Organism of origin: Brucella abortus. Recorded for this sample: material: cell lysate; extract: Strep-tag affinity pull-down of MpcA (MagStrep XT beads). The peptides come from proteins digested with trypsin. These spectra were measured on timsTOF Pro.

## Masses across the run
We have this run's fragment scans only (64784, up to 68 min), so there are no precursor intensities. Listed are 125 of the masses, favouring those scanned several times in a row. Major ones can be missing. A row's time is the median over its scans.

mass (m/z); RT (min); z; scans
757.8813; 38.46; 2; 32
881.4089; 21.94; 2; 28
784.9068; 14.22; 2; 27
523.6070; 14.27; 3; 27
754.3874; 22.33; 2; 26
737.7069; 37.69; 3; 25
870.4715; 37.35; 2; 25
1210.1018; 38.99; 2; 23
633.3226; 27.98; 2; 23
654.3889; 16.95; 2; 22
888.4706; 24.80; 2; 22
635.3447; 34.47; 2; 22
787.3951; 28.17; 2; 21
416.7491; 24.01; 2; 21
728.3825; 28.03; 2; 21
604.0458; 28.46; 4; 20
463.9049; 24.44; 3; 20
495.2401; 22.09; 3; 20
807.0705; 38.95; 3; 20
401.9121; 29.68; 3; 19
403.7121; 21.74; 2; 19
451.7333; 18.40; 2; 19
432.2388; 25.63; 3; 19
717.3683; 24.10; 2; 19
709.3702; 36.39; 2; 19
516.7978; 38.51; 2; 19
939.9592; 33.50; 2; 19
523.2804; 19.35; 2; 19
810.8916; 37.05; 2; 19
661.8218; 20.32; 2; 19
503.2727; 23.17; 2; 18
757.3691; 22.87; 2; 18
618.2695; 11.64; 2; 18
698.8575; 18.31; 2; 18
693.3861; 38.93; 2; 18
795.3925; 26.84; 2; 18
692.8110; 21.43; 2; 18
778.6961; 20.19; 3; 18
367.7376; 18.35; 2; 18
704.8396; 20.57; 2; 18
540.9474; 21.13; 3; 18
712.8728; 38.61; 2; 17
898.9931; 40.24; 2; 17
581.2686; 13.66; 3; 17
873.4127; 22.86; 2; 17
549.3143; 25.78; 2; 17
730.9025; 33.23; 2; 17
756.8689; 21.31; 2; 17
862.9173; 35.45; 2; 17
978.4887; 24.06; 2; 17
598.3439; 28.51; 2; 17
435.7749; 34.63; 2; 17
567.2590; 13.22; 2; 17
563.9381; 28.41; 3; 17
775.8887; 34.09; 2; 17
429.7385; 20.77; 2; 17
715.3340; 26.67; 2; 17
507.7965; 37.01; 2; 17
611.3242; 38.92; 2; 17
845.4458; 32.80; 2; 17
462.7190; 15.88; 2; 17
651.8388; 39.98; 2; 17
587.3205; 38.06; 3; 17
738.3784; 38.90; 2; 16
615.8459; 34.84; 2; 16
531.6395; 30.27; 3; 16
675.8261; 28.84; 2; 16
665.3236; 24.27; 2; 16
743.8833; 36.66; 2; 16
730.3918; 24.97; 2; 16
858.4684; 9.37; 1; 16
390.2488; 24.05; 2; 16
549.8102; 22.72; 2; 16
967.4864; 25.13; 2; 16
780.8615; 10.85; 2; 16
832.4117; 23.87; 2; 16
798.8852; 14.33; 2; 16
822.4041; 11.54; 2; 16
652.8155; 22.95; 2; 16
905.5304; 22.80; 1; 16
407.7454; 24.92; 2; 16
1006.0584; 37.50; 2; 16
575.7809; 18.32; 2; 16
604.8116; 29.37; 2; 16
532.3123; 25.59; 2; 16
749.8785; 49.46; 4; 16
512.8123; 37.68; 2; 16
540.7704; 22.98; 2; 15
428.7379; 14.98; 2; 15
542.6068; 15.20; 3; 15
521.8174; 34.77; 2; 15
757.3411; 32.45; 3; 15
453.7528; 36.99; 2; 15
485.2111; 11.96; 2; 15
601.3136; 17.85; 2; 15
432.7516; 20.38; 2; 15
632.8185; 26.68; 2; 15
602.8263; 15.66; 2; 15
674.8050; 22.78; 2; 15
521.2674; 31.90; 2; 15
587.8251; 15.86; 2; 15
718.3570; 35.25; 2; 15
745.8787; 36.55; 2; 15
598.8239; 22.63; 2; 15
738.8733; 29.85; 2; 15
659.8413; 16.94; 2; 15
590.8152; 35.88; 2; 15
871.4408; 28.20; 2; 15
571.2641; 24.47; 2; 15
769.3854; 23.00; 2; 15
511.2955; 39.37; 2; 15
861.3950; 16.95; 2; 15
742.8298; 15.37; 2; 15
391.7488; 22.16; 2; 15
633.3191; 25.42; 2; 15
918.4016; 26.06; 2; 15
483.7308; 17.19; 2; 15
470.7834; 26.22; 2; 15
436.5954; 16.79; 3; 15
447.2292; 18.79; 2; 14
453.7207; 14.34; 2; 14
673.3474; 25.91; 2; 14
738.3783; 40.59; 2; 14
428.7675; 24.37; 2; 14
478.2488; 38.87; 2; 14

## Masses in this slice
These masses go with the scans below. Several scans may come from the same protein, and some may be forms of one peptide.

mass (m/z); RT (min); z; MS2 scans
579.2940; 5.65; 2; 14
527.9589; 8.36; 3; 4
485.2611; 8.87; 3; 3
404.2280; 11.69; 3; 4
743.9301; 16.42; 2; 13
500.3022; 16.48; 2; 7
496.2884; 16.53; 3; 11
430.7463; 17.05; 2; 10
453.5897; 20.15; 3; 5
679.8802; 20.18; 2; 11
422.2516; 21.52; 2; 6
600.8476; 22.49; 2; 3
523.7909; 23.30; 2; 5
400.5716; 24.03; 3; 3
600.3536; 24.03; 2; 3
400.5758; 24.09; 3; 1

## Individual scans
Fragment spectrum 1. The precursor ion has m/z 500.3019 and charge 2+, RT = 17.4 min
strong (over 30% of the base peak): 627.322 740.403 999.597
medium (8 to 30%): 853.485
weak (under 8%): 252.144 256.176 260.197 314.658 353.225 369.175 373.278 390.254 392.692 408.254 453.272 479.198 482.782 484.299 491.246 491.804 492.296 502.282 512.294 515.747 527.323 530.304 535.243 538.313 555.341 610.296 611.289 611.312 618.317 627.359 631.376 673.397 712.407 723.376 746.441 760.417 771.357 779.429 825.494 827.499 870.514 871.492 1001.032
What each peak is: 256.18 is b2, 260.20 is y2, 373.28 is y3, 484.30 is a5, 512.29 is b5, 610.30 is b6-17, 627.32 is b6, 673.40 is y6, 712.41 is a7, 723.38 is b7-17, 740.40 is b7, 825.49 is y8-18, 853.49 is b8, 999.60 is precursor
Matches:
  RVAANDLIK (confidence 99%)
Source protein: Large ribosomal subunit protein bL21 (rplU, Q8VW57)

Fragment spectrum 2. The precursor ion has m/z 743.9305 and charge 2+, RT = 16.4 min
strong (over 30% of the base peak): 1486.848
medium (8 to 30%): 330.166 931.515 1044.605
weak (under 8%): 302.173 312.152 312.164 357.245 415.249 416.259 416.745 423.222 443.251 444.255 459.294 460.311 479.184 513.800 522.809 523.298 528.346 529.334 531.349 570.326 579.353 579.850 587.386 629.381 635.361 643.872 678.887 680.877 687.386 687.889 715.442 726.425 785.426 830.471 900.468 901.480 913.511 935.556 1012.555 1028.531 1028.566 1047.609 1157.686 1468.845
What each peak is: 302.17 is a3, 312.15 is b3-18, 330.17 is b3, 443.25 is b4, 459.29 is y4, 513.80 is y10-18(2+), 522.81 is y10(2+), 579.35 is y11(2+), 587.39 is y5, 635.36 is y12-17(2+), 643.87 is y12(2+), 687.39 is y13(2+), 687.89 is y13(2+) iso1, 715.44 is y7, 830.47 is y8, 900.47 is b9, 913.51 is y9-18, 931.52 is y9, 1028.57 is b10, 1044.61 is y10, 1157.69 is y11, 1486.85 is precursor
Matches:
  ISEILTDGAKPSKK (confidence 99%)
Source protein: Large ribosomal subunit protein bL21 (rplU, Q8VW57)

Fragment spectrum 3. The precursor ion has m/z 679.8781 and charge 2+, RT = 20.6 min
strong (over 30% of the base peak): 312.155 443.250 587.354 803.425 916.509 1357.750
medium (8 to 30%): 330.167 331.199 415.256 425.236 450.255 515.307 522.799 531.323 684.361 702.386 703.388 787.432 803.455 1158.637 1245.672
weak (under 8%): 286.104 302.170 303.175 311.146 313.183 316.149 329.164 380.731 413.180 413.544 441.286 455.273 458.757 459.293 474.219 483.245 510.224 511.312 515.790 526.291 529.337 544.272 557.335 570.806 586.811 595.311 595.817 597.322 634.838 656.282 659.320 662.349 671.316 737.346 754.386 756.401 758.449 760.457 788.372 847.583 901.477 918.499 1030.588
Compared with scan 2, this peptide measures about 128.10 Da lighter. Recurring here: that scan's b3 and b4. Shifted by that mass, divided by the ion's charge: that scan's y5 to 459.29 (y4 here), y9 to 803.43 (y8 here), y10 to 916.51 (y9 here), y10(2+) to 458.76 (y9(2+) here), y11(2+) to 515.31 (y10(2+) here).
What each peak is: 302.17 is a3, 312.16 is b3-18, 313.18 is y3-18, 330.17 is b3, 331.20 is y3, 415.26 is a4, 425.24 is b4-18, 441.29 is y4-18, 443.25 is b4, 458.76 is y9(2+), 459.29 is y4, 515.31 is y10(2+), 587.35 is y6, 684.36 is y7-18, 702.39 is y7, 803.43 is y8, 916.51 is y9, 1158.64 is y11, 1245.67 is y12
Matches:
  ISEILTDGAKPSK (confidence 99%)
Source protein: Large ribosomal subunit protein bL21 (rplU, Q8VW57)

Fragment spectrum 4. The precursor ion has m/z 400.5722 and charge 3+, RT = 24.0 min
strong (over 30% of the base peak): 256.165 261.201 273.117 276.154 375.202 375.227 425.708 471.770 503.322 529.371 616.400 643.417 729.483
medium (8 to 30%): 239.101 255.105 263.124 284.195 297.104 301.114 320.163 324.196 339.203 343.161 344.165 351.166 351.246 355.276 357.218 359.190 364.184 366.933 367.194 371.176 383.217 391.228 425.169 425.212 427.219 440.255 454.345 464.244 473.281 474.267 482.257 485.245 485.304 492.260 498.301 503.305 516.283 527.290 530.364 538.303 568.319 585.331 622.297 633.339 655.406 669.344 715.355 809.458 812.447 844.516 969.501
What each peak is: 276.15 is y2, 301.11 is int(AND), 343.16 is int(NDL), 357.22 is y3-18, 375.23 is y3, 485.30 is y4-18, 503.32 is y4, 527.29 is b10(2+), 616.40 is y5, 729.48 is y6, 844.52 is y7
Matches:
  VAANDLIKVEK (confidence 99%)
Source protein: Large ribosomal subunit protein bL21 (rplU, Q8VW57)

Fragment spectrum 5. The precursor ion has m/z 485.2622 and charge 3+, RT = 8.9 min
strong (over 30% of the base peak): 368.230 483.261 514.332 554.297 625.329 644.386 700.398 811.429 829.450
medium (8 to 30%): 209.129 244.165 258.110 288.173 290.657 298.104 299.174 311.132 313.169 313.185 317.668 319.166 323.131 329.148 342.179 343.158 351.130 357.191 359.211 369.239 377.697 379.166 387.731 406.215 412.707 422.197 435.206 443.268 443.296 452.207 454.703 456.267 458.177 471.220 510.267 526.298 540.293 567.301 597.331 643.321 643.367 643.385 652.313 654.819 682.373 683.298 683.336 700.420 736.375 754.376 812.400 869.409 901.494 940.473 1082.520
What each peak is: 244.17 is y2, 258.11 is int(ADA), 313.17 is b7(2+), 313.19 is y6-18(2+), 329.15 is int(ADAA), 368.23 is b4, 377.70 is b8(2+), 406.22 is y8-18(2+), 443.30 is y4, 483.26 is b5, 514.33 is y5, 526.30 is a6, 554.30 is b6, 625.33 is b7, 643.39 is y6, 700.40 is y7, 736.38 is b8-18, 754.38 is b8, 811.43 is y8-18, 812.40 is y8-17, 829.45 is y8, 1082.52 is b12
Matches:
  APKADAAEGEAAKPK (confidence 99%)
Source protein: Large ribosomal subunit protein bL21 (rplU, Q8VW57)

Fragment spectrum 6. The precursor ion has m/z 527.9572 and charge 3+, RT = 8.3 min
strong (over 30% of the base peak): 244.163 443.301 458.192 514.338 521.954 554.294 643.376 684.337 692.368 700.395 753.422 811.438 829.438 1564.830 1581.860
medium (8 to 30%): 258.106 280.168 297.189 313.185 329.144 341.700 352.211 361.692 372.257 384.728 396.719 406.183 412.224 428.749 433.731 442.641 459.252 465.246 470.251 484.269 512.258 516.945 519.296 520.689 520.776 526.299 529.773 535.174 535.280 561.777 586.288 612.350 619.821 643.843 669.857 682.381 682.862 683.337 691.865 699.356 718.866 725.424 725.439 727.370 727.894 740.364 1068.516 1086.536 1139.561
Against scan 5, this peptide measures about 128.08 Da heavier. Recurring here: that scan's y2, y4, y5, y6, y7 and y8. Shifted by that mass: that scan's b6 to 682.38 (b7 here), b7 to 753.42 (b8 here).
What each peak is: 244.16 is y2, 258.11 is int(ADA), 280.17 is b3-17, 297.19 is b3, 313.19 is y6-18(2+), 329.14 is int(ADAA), 341.70 is b7(2+), 372.26 is y3, 443.30 is y4, 470.25 is b10(2+), 514.34 is y5, 521.95 is precursor-18(3+), 554.29 is int(PKADAA), 561.78 is b12-17(2+), 643.38 is y6, 669.86 is b14(2+), 682.38 is b7, 682.86 is y14-18(2+), 691.87 is y14(2+), 692.37 is y14(2+) iso1, 700.40 is y7, 718.87 is y15-17(2+), 725.42 is a8, 753.42 is b8, 811.44 is y8-18, 829.44 is y8, 1068.52 is b11, 1086.54 is y11, 1139.56 is b12, 1581.86 is precursor
Matches:
  KAPKADAAEGEAAKPK (confidence 99%)
Source protein: Large ribosomal subunit protein bL21 (rplU, Q8VW57)

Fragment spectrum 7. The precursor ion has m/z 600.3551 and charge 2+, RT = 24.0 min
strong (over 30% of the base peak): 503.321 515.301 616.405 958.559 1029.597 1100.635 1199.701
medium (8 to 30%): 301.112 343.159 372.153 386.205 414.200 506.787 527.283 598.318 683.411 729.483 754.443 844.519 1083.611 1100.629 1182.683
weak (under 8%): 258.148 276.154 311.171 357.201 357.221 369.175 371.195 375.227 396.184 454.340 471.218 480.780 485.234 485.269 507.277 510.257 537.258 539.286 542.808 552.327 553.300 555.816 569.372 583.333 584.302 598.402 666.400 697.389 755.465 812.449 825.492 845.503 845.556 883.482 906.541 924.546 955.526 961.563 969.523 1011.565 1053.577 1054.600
Same neutral mass as scan 4, at another charge and at about the same time. Recurring here: that scan's y2, y3, y4, y5, y6 and y7.
What each peak is: 258.15 is y2-18, 276.15 is y2, 343.16 is int(NDL), 372.15 is int(AAND), 375.23 is y3, 414.20 is int(ANDL), 454.34 is int(LIKV), 471.22 is b5, 503.32 is y4, 506.79 is y9-17(2+), 515.30 is y9(2+), 584.30 is b6, 598.40 is y5-18, 616.41 is y5, 697.39 is b7, 729.48 is y6, 825.49 is b8, 844.52 is y7, 906.54 is b9-18, 924.55 is b9, 958.56 is y8, 1011.57 is y9-18, 1029.60 is y9, 1053.58 is b10, 1083.61 is y10-17, 1100.63 is y10, 1199.70 is precursor
Matches:
  VAANDLIKVEK (confidence 99%)
Source protein: Large ribosomal subunit protein bL21 (rplU, Q8VW57)

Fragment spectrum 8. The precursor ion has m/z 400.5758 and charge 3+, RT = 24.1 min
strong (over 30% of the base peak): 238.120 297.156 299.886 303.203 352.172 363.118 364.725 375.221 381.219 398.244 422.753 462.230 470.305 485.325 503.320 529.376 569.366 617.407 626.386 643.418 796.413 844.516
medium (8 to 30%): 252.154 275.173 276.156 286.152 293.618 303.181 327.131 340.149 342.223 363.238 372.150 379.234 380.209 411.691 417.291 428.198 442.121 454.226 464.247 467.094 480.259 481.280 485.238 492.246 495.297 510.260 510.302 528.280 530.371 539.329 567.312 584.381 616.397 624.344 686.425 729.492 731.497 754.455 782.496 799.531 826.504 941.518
Same neutral mass as scan 7, in a different charge state and at about the same time. Recurring here: that scan's y2, y3, y4, y5, y6 and y7.
What each peak is: 276.16 is y2, 375.22 is y3, 422.75 is y7(2+), 503.32 is y4, 616.40 is y5, 729.49 is y6, 826.50 is y7-18, 844.52 is y7, 941.52 is y8-17
Matches:
  VAANDLIKVEK (confidence 90%)
Source protein: Large ribosomal subunit protein bL21 (rplU, Q8VW57)

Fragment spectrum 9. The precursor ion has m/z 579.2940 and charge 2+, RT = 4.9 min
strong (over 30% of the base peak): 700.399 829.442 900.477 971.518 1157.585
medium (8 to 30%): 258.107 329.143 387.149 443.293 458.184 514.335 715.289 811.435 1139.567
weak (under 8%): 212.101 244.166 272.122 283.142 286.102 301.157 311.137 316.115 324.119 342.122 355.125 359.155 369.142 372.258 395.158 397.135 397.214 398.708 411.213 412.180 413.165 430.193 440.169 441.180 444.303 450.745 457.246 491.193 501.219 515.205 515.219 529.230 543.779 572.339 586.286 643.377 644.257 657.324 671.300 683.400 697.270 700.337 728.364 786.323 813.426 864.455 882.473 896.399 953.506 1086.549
Relative to scan 5, the neutral mass is about 296.19 Da lighter. Recurring here: that scan's y2, y4, y5, y6, y7 and y8. Moved by the same mass: that scan's b6 to 258.11 (b3 here), b7 to 329.14 (b4 here), b8 to 458.18 (b5 here), b12 to 786.32 (b9 here).
What each peak is: 244.17 is y2, 258.11 is b3, 272.12 is int(AAE), 311.14 is b4-18, 316.12 is int(EGE), 329.14 is b4, 372.26 is y3, 387.15 is int(DAAE), 430.19 is a5, 440.17 is b5-18, 443.29 is y4, 450.75 is y9(2+), 458.18 is b5, 514.34 is y5, 515.21 is b6, 543.78 is y11(2+), 643.38 is y6, 644.26 is b7, 697.27 is b8-18, 700.40 is y7, 715.29 is b8, 786.32 is b9, 811.44 is y8-18, 829.44 is y8, 882.47 is y9-18, 896.40 is b10-18, 900.48 is y9, 953.51 is y10-18, 971.52 is y10, 1086.55 is y11, 1157.59 is precursor
Matches:
  ADAAEGEAAKPK (confidence 99%)
Source protein: Large ribosomal subunit protein bL21 (rplU, Q8VW57)

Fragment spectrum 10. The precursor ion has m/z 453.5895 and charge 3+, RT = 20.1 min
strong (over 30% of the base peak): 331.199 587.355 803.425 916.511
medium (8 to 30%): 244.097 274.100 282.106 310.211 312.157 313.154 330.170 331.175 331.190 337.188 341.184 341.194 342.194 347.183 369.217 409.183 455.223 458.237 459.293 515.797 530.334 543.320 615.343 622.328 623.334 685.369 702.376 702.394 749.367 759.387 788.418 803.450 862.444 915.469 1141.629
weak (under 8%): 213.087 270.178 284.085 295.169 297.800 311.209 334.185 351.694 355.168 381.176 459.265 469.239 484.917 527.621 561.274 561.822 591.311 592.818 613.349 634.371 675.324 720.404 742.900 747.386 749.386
Same neutral mass as scan 3, at another charge and at about the same time. The peaks in common include that scan's b3, y3, y4, y6, y7, y8 and y9.
What each peak is: 312.16 is b3-18, 330.17 is b3, 331.20 is y3, 351.69 is y7(2+), 459.29 is y4, 530.33 is y5, 587.36 is y6, 623.33 is y12(2+), 702.38 is y7, 803.43 is y8, 916.51 is y9, 1141.63 is y11-17
Matches:
  ISEILTDGAKPSK (confidence 99%)
Source protein: Large ribosomal subunit protein bL21 (rplU, Q8VW57)

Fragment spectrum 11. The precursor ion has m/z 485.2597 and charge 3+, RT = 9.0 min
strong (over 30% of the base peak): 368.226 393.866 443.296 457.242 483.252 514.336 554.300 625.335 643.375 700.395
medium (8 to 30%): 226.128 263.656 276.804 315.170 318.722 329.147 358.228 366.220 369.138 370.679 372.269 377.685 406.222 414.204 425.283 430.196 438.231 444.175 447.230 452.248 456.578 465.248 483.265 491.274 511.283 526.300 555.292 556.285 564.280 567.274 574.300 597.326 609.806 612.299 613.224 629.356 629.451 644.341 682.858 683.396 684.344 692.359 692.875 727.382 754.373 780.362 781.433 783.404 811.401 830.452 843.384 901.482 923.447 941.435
The same precursor as scan 5 and at about the same time. Recurring here: scan 5's b5, b6, b7, b8, y4, y5, y6 and y7.
What each peak is: 329.15 is int(ADAA), 368.23 is b4, 377.69 is b8(2+), 406.22 is y8-18(2+), 425.28 is y4-18, 443.30 is y4, 465.25 is b5-18, 483.25 is b5, 514.34 is y5, 526.30 is a6, 554.30 is b6, 625.34 is b7, 643.38 is y6, 682.86 is y14-18(2+), 700.40 is y7, 727.38 is precursor(2+), 754.37 is b8, 811.40 is b9
Matches:
  APKADAAEGEAAKPK (confidence 99%)
Source protein: Large ribosomal subunit protein bL21 (rplU, Q8VW57)

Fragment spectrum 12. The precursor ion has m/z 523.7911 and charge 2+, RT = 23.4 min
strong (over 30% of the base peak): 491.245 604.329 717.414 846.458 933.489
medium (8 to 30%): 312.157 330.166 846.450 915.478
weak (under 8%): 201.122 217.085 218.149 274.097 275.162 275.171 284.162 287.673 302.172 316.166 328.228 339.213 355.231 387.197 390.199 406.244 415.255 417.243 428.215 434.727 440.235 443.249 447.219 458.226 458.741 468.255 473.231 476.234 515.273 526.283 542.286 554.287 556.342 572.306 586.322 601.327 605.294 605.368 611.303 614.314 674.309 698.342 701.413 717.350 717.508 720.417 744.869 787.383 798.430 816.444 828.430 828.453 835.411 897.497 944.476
Compared with scan 3, this peptide measures about 312.17 Da lighter. Recurring here: scan 3's b3 and b4. Shifted by that mass: scan 3's y8 to 491.25 (y5 here), y9 to 604.33 (y6 here), y11 to 846.46 (y8 here), y12 to 933.49 (y9 here).
What each peak is: 201.12 is b2, 218.15 is y2, 275.17 is y3, 302.17 is a3, 312.16 is b3-18, 330.17 is b3, 390.20 is y4, 415.26 is a4, 443.25 is b4, 473.23 is y5-18, 491.25 is y5, 515.27 is precursor-17(2+), 586.32 is y6-18, 604.33 is y6, 717.41 is y7, 828.45 is y8-18, 846.46 is y8, 915.48 is y9-18, 933.49 is y9
Matches:
  ISEILTDGAK (confidence 99%)
Source protein: Large ribosomal subunit protein bL21 (rplU, Q8VW57)

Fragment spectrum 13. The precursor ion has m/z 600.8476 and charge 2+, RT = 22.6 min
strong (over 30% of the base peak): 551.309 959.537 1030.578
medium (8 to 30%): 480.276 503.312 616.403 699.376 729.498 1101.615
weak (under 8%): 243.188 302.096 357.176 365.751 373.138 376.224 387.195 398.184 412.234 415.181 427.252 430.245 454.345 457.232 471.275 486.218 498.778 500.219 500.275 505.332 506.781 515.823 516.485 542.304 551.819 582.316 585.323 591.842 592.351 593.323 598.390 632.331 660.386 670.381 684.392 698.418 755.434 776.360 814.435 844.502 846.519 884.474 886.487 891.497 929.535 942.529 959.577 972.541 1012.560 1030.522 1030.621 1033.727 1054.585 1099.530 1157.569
Against scan 8, the neutral mass is about 0.98 Da heavier. The peaks in common include scan 8's y4, y5, y6 and y7.
What each peak is: 302.10 is int(AN[Deamidated]D), 357.18 is b4, 373.14 is int(AAN[Deamidated]D), 415.18 is int(AN[Deamidated]DL), 457.23 is int(N[Deamidated]DLI), 471.28 is y8-18(2+), 480.28 is y8(2+), 503.31 is y4, 506.78 is y9-18(2+), 542.30 is y10-18(2+), 551.31 is y10(2+), 591.84 is precursor-18(2+), 598.39 is y5-18, 616.40 is y5, 729.50 is y6, 844.50 is y7, 942.53 is y8-17, 959.54 is y8, 1012.56 is y9-18, 1030.58 is y9, 1054.59 is b10, 1101.62 is y10
Matches:
  VAAN[Deamidated]DLIKVEK (confidence 99%)
Source protein: Large ribosomal subunit protein bL21 (rplU, Q8VW57)

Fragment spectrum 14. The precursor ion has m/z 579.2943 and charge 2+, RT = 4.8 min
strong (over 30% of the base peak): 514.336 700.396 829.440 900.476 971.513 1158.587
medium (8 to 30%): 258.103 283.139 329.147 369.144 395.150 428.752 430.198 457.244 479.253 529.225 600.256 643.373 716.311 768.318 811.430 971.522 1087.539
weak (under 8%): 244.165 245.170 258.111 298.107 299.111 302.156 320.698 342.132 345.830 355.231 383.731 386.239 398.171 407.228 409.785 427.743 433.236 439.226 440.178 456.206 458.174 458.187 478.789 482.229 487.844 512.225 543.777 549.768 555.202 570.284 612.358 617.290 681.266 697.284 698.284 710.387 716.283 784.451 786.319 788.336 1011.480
The same precursor as scan 9 and at about the same time. Recurring here: scan 9's y2, y5, y6, y7, y8, y9, y10 and y11(2+).
What each peak is: 244.17 is y2, 258.11 is b3, 329.15 is b4, 355.23 is y3-17, 440.18 is b5-18, 458.19 is b5, 514.34 is y5, 543.78 is y11(2+), 570.28 is precursor-18(2+), 643.37 is y6, 697.28 is b8-18, 700.40 is y7, 768.32 is b9-18, 786.32 is b9, 811.43 is y8-18, 829.44 is y8, 900.48 is y9, 971.51 is y10, 1011.48 is b11
Matches:
  ADAAEGEAAKPK (confidence 99%)
Source protein: Large ribosomal subunit protein bL21 (rplU, Q8VW57)

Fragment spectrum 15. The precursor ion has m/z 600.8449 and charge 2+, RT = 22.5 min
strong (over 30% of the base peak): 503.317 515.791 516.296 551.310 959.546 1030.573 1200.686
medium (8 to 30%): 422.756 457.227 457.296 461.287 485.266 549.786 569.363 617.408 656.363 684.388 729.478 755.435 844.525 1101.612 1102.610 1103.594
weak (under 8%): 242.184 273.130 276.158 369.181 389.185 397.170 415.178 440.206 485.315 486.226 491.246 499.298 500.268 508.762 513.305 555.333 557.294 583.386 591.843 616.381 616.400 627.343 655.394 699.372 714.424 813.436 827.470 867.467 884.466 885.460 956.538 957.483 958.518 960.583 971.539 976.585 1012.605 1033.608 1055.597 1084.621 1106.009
The same precursor as scan 13 and at about the same time. Shared peaks include scan 13's y4, y5, y8, y9, y10 and y10(2+).
What each peak is: 242.18 is int(IK), 276.16 is y2, 415.18 is int(AN[Deamidated]DL), 422.76 is y7(2+), 457.23 is int(N[Deamidated]DLI), 503.32 is y4, 515.79 is y9(2+), 516.30 is y9(2+) iso1, 551.31 is y10(2+), 591.84 is precursor-18(2+), 616.40 is y5, 729.48 is y6, 959.55 is y8, 1030.57 is y9, 1101.61 is y10, 1102.61 is y10 iso1, 1200.69 is precursor
Matches:
  VAAN[Deamidated]DLIKVEK (confidence 99%)
Source protein: Large ribosomal subunit protein bL21 (rplU, Q8VW57)

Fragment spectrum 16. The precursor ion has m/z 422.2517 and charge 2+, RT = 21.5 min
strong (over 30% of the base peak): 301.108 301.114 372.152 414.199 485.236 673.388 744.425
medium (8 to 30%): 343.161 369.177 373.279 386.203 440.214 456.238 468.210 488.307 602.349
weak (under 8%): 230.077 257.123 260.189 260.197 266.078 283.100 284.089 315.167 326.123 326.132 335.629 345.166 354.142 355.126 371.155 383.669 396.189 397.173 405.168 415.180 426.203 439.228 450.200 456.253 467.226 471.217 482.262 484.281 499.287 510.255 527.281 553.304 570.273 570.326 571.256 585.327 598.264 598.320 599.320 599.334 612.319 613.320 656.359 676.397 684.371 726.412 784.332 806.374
Against scan 1, the neutral mass is about 156.10 Da lighter. The peaks in common include scan 1's y2, y3 and y6. Moved by the same mass: scan 1's b6 to 471.22 (b5 here).
What each peak is: 257.12 is int(AAN), 260.20 is y2, 301.11 is int(AND), 343.16 is int(NDL), 372.15 is int(AAND), 373.28 is y3, 414.20 is int(ANDL), 471.22 is b5, 488.31 is y4, 585.33 is y5-17, 602.35 is y5, 656.36 is y6-17, 673.39 is y6, 726.41 is y7-18, 744.43 is y7
Matches:
  VAANDLIK (confidence 99%)
Source protein: Large ribosomal subunit protein bL21 (rplU, Q8VW57)

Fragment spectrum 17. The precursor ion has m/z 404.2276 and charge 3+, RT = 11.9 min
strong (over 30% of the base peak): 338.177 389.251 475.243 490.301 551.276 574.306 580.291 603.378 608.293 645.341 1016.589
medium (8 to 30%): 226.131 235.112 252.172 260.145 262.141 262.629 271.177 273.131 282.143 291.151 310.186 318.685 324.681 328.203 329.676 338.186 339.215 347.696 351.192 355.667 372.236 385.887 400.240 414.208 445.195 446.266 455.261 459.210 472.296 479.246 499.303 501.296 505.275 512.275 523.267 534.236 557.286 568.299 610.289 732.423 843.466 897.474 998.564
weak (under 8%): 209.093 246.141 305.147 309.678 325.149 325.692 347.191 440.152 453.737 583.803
What each peak is: 271.18 is y2-17, 351.19 is b3, 389.25 is y3, 414.21 is int(RQE), 472.30 is y4-18, 479.25 is b4, 490.30 is y4, 603.38 is y5, 608.29 is b5, 732.42 is y6, 843.47 is y7-17, 998.56 is y8-18, 1016.59 is y8
Matches:
  GHRQELTTIR (confidence 99%)
Source protein: Large ribosomal subunit protein bL21 (rplU, Q8VW57)

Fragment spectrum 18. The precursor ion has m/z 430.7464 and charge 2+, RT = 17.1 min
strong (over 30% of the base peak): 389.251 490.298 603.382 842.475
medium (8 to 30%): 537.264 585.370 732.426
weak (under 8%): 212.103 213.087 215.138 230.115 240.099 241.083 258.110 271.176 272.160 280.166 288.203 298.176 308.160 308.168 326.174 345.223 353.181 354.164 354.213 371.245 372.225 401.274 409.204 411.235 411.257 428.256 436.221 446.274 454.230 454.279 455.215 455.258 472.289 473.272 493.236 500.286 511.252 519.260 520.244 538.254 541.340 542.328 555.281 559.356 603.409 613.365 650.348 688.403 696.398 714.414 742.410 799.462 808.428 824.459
Relative to scan 17, this peptide measures about 350.18 Da lighter. Recurring here: that scan's y3, y4, y5 and y6. Moved by the same mass: that scan's b5 to 258.11 (b2 here).
What each peak is: 215.14 is int(LT), 230.12 is a2, 240.10 is b2-18, 241.08 is b2-17, 258.11 is b2, 271.18 is y2-17, 288.20 is y2, 353.18 is b3-18, 354.16 is b3-17, 372.23 is y3-17, 389.25 is y3, 454.23 is b4-18, 455.22 is b4-17, 472.29 is y4-18, 473.27 is y4-17, 490.30 is y4, 555.28 is b5-18, 585.37 is y5-18, 603.38 is y5, 714.41 is y6-18, 732.43 is y6
Matches:
  QELTTIR (confidence 99%)
Source protein: Large ribosomal subunit protein bL21 (rplU, Q8VW57)

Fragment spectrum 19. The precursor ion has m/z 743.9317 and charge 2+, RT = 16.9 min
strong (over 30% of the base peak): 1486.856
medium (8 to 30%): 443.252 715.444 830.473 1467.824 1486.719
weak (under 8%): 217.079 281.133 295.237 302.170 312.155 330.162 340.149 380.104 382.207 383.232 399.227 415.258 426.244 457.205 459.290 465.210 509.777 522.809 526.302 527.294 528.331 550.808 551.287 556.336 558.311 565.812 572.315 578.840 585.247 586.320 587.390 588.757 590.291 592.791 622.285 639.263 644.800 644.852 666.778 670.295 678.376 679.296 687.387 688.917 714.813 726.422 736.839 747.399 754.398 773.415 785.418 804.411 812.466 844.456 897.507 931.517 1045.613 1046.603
Same precursor as scan 2 and at about the same time. The peaks in common include scan 2's b4, y4, y5, y7, y8, y9, y10(2+) and y13(2+).
What each peak is: 302.17 is a3, 312.16 is b3-18, 330.16 is b3, 415.26 is a4, 443.25 is b4, 459.29 is y4, 522.81 is y10(2+), 556.34 is b5, 587.39 is y5, 678.38 is y13-18(2+), 687.39 is y13(2+), 715.44 is y7, 754.40 is b7-18, 812.47 is y8-18, 830.47 is y8, 931.52 is y9, 1486.86 is precursor
Matches:
  ISEILTDGAKPSKK (confidence 99%)
Source protein: Large ribosomal subunit protein bL21 (rplU, Q8VW57)

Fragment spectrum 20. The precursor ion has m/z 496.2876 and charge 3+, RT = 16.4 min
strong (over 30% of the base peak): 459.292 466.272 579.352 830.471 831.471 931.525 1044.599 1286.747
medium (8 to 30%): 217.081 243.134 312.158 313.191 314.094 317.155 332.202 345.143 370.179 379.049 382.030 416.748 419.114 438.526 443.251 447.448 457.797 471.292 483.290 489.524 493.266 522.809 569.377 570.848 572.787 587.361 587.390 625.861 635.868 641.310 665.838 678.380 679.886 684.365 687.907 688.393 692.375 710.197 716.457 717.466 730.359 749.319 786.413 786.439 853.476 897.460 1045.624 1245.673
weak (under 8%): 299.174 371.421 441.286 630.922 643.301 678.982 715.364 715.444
Same neutral mass as scan 2, in a different charge state and at about the same time. Shared peaks include that scan's y4, y5, y7, y8, y9, y10, y10(2+) and y11(2+).
What each peak is: 217.08 is int(SE), 243.13 is int(EI), 312.16 is b3-18, 313.19 is int(KPS), 345.14 is int(TDGA), 441.29 is y4-18, 443.25 is b4, 459.29 is y4, 466.27 is y9(2+), 522.81 is y10(2+), 569.38 is y5-18, 579.35 is y11(2+), 587.39 is y5, 678.38 is y13-18(2+), 715.44 is y7, 830.47 is y8, 931.53 is y9, 1044.60 is y10, 1286.75 is y12
Matches:
  ISEILTDGAKPSKK (confidence 99%)
Source protein: Large ribosomal subunit protein bL21 (rplU, Q8VW57)

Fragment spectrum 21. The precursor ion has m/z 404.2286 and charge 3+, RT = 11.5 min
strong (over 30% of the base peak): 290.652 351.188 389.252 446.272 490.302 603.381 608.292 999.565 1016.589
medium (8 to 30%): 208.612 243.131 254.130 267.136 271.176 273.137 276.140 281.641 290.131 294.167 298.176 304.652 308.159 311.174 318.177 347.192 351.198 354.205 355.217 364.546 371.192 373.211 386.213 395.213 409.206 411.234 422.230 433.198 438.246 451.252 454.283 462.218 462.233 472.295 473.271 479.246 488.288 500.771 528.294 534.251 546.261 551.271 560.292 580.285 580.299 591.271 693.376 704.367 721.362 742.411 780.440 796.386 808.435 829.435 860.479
Same precursor as scan 17 and at about the same time. The peaks in common include that scan's b3, b4, b5, y3, y4, y5 and y8.
What each peak is: 243.13 is int(EL), 271.18 is y2-17, 294.17 is int(HR), 304.65 is b5(2+), 351.19 is b3, 371.19 is int(QEL), 389.25 is y3, 422.23 is y7-17(2+), 451.25 is a4, 462.22 is b4-17, 462.23 is b8(2+), 472.30 is y4-18, 473.27 is y4-17, 479.25 is b4, 490.30 is y4, 551.27 is int(HRQE), 591.27 is b5-17, 603.38 is y5, 608.29 is b5, 693.38 is a6, 721.36 is b6, 860.48 is y7, 999.57 is y8-17, 1016.59 is y8
Matches:
  GHRQELTTIR (confidence 99%)
Source protein: Large ribosomal subunit protein bL21 (rplU, Q8VW57)

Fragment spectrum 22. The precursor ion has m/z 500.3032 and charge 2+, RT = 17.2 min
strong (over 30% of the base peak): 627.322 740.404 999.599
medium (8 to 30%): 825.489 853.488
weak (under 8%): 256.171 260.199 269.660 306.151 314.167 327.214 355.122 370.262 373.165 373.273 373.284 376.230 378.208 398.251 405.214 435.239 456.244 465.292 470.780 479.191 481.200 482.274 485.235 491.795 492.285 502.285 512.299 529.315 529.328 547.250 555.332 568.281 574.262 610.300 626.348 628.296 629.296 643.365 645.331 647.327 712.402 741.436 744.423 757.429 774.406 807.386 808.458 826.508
The same precursor as scan 1 and at about the same time. The peaks in common include that scan's b5, b6, b7, b8, y2 and y3.
What each peak is: 260.20 is y2, 314.17 is b6(2+), 327.21 is b3, 373.28 is y3, 398.25 is b4, 456.24 is int(NDLI), 491.80 is precursor-17(2+), 512.30 is b5, 610.30 is b6-17, 627.32 is b6, 740.40 is b7, 744.42 is y7, 825.49 is y8-18, 853.49 is b8, 999.60 is precursor
Matches:
  RVAANDLIK (confidence 99%)
Source protein: Large ribosomal subunit protein bL21 (rplU, Q8VW57)

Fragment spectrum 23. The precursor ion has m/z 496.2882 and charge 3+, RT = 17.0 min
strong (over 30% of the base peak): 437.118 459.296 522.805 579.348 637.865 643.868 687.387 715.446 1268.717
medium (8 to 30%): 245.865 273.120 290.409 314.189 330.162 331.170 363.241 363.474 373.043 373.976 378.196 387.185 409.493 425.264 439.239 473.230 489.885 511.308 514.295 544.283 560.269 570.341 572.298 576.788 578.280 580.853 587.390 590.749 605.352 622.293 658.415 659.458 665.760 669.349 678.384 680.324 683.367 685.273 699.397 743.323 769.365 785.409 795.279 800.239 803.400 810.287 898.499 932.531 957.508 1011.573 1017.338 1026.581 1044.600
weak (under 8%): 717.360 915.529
The same precursor as scan 20. The peaks in common include that scan's y4, y5, y7, y10, y10(2+) and y11(2+).
What each peak is: 330.16 is b3, 387.19 is int(LTDG), 459.30 is y4, 514.30 is y10-17(2+), 522.81 is y10(2+), 570.34 is y11-18(2+), 579.35 is y11(2+), 587.39 is y5, 643.87 is y12(2+), 658.42 is y6, 678.38 is y13-18(2+), 687.39 is y13(2+), 715.45 is y7, 1026.58 is y10-18, 1044.60 is y10, 1268.72 is y12-18
Matches:
  ISEILTDGAKPSKK (confidence 99%)
Source protein: Large ribosomal subunit protein bL21 (rplU, Q8VW57)

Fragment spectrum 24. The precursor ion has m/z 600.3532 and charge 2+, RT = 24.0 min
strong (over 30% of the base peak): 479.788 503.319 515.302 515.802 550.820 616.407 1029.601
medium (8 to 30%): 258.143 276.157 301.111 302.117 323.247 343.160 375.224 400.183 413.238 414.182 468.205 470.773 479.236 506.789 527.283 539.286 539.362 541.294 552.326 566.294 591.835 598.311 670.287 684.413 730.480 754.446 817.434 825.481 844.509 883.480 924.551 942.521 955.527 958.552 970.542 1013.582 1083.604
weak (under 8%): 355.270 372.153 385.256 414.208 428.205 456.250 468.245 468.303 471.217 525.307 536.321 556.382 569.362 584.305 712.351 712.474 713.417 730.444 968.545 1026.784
Same neutral mass as scan 4, at another charge and at about the same time. Recurring here: that scan's y2, y3, y4, y5 and y7.
What each peak is: 258.14 is y2-18, 276.16 is y2, 343.16 is int(NDL), 355.27 is int(LIK), 372.15 is int(AAND), 375.22 is y3, 413.24 is b8(2+), 470.77 is y8-18(2+), 471.22 is b5, 479.79 is y8(2+), 503.32 is y4, 506.79 is y9-17(2+), 515.30 is y9(2+), 515.80 is y9(2+) iso1, 550.82 is y10(2+), 566.29 is b6-18, 584.31 is b6, 591.84 is precursor-17(2+), 616.41 is y5, 712.47 is y6-17, 825.48 is b8, 844.51 is y7, 924.55 is b9, 958.55 is y8, 1029.60 is y9, 1083.60 is y10-17
Matches:
  VAANDLIKVEK (confidence 99%)
Source protein: Large ribosomal subunit protein bL21 (rplU, Q8VW57)

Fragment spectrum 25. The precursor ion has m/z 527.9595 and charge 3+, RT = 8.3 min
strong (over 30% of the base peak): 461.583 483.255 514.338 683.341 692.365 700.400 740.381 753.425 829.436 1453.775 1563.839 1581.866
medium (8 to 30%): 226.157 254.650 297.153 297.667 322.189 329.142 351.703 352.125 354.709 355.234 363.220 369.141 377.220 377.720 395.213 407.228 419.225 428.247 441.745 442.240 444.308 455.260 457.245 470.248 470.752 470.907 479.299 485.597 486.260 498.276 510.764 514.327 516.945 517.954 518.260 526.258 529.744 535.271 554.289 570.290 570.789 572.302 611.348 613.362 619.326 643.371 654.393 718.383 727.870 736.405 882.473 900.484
The same precursor as scan 6 and at about the same time. The peaks in common include that scan's b8, b10(2+), y5, y6, y7 and y8.
What each peak is: 226.16 is y2-18, 297.67 is b6-17(2+), 322.19 is y6(2+), 355.23 is y3-17, 377.22 is b8(2+), 441.75 is b9(2+), 461.58 is y14(3+), 470.25 is b10(2+), 479.30 is b5-17, 483.26 is int(PKADA), 486.26 is y10(2+), 514.34 is y5, 526.26 is b11-17(2+), 535.27 is y11-17(2+), 570.29 is b12(2+), 570.79 is y12-17(2+), 611.35 is b6, 643.37 is y6, 683.34 is y14-17(2+), 700.40 is y7, 718.38 is b15(2+), 736.41 is b8-17, 753.43 is b8, 829.44 is y8, 882.47 is b9, 900.48 is y9, 1453.78 is y15, 1581.87 is precursor
Matches:
  KAPKADAAEGEAAKPK (confidence 99%)
Source protein: Large ribosomal subunit protein bL21 (rplU, Q8VW57)

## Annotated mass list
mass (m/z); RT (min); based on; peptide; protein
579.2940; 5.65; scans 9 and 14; ADAAEGEAAKPK; rplU
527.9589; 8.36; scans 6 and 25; KAPKADAAEGEAAKPK; rplU
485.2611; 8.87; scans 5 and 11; APKADAAEGEAAKPK; rplU
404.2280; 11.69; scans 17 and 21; GHRQELTTIR; rplU
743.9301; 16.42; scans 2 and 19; ISEILTDGAKPSKK; rplU
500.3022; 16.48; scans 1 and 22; RVAANDLIK; rplU
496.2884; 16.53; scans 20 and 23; ISEILTDGAKPSKK; rplU
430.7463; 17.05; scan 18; QELTTIR; rplU
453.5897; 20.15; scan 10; ISEILTDGAKPSK; rplU
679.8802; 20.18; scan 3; ISEILTDGAKPSK; rplU
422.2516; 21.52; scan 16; VAANDLIK; rplU
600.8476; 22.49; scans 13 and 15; VAAN[Deamidated]DLIKVEK; rplU
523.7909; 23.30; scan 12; ISEILTDGAK; rplU
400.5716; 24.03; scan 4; VAANDLIKVEK; rplU
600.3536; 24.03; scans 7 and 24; VAANDLIKVEK; rplU
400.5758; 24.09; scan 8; VAANDLIKVEK; rplU

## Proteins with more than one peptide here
- Scans 1, 2, 3, 4, 5, 6, 7, 8, 9, 10, 11, 12, 13, 14, 15, 16, 17, 18, 19, 20, 21, 22, 23, 24 and 25: 11 peptides of Large ribosomal subunit protein bL21 (rplU, Q8VW57). These scans cover residues 13-24, 84-107 and 112-127 of its 142 residues.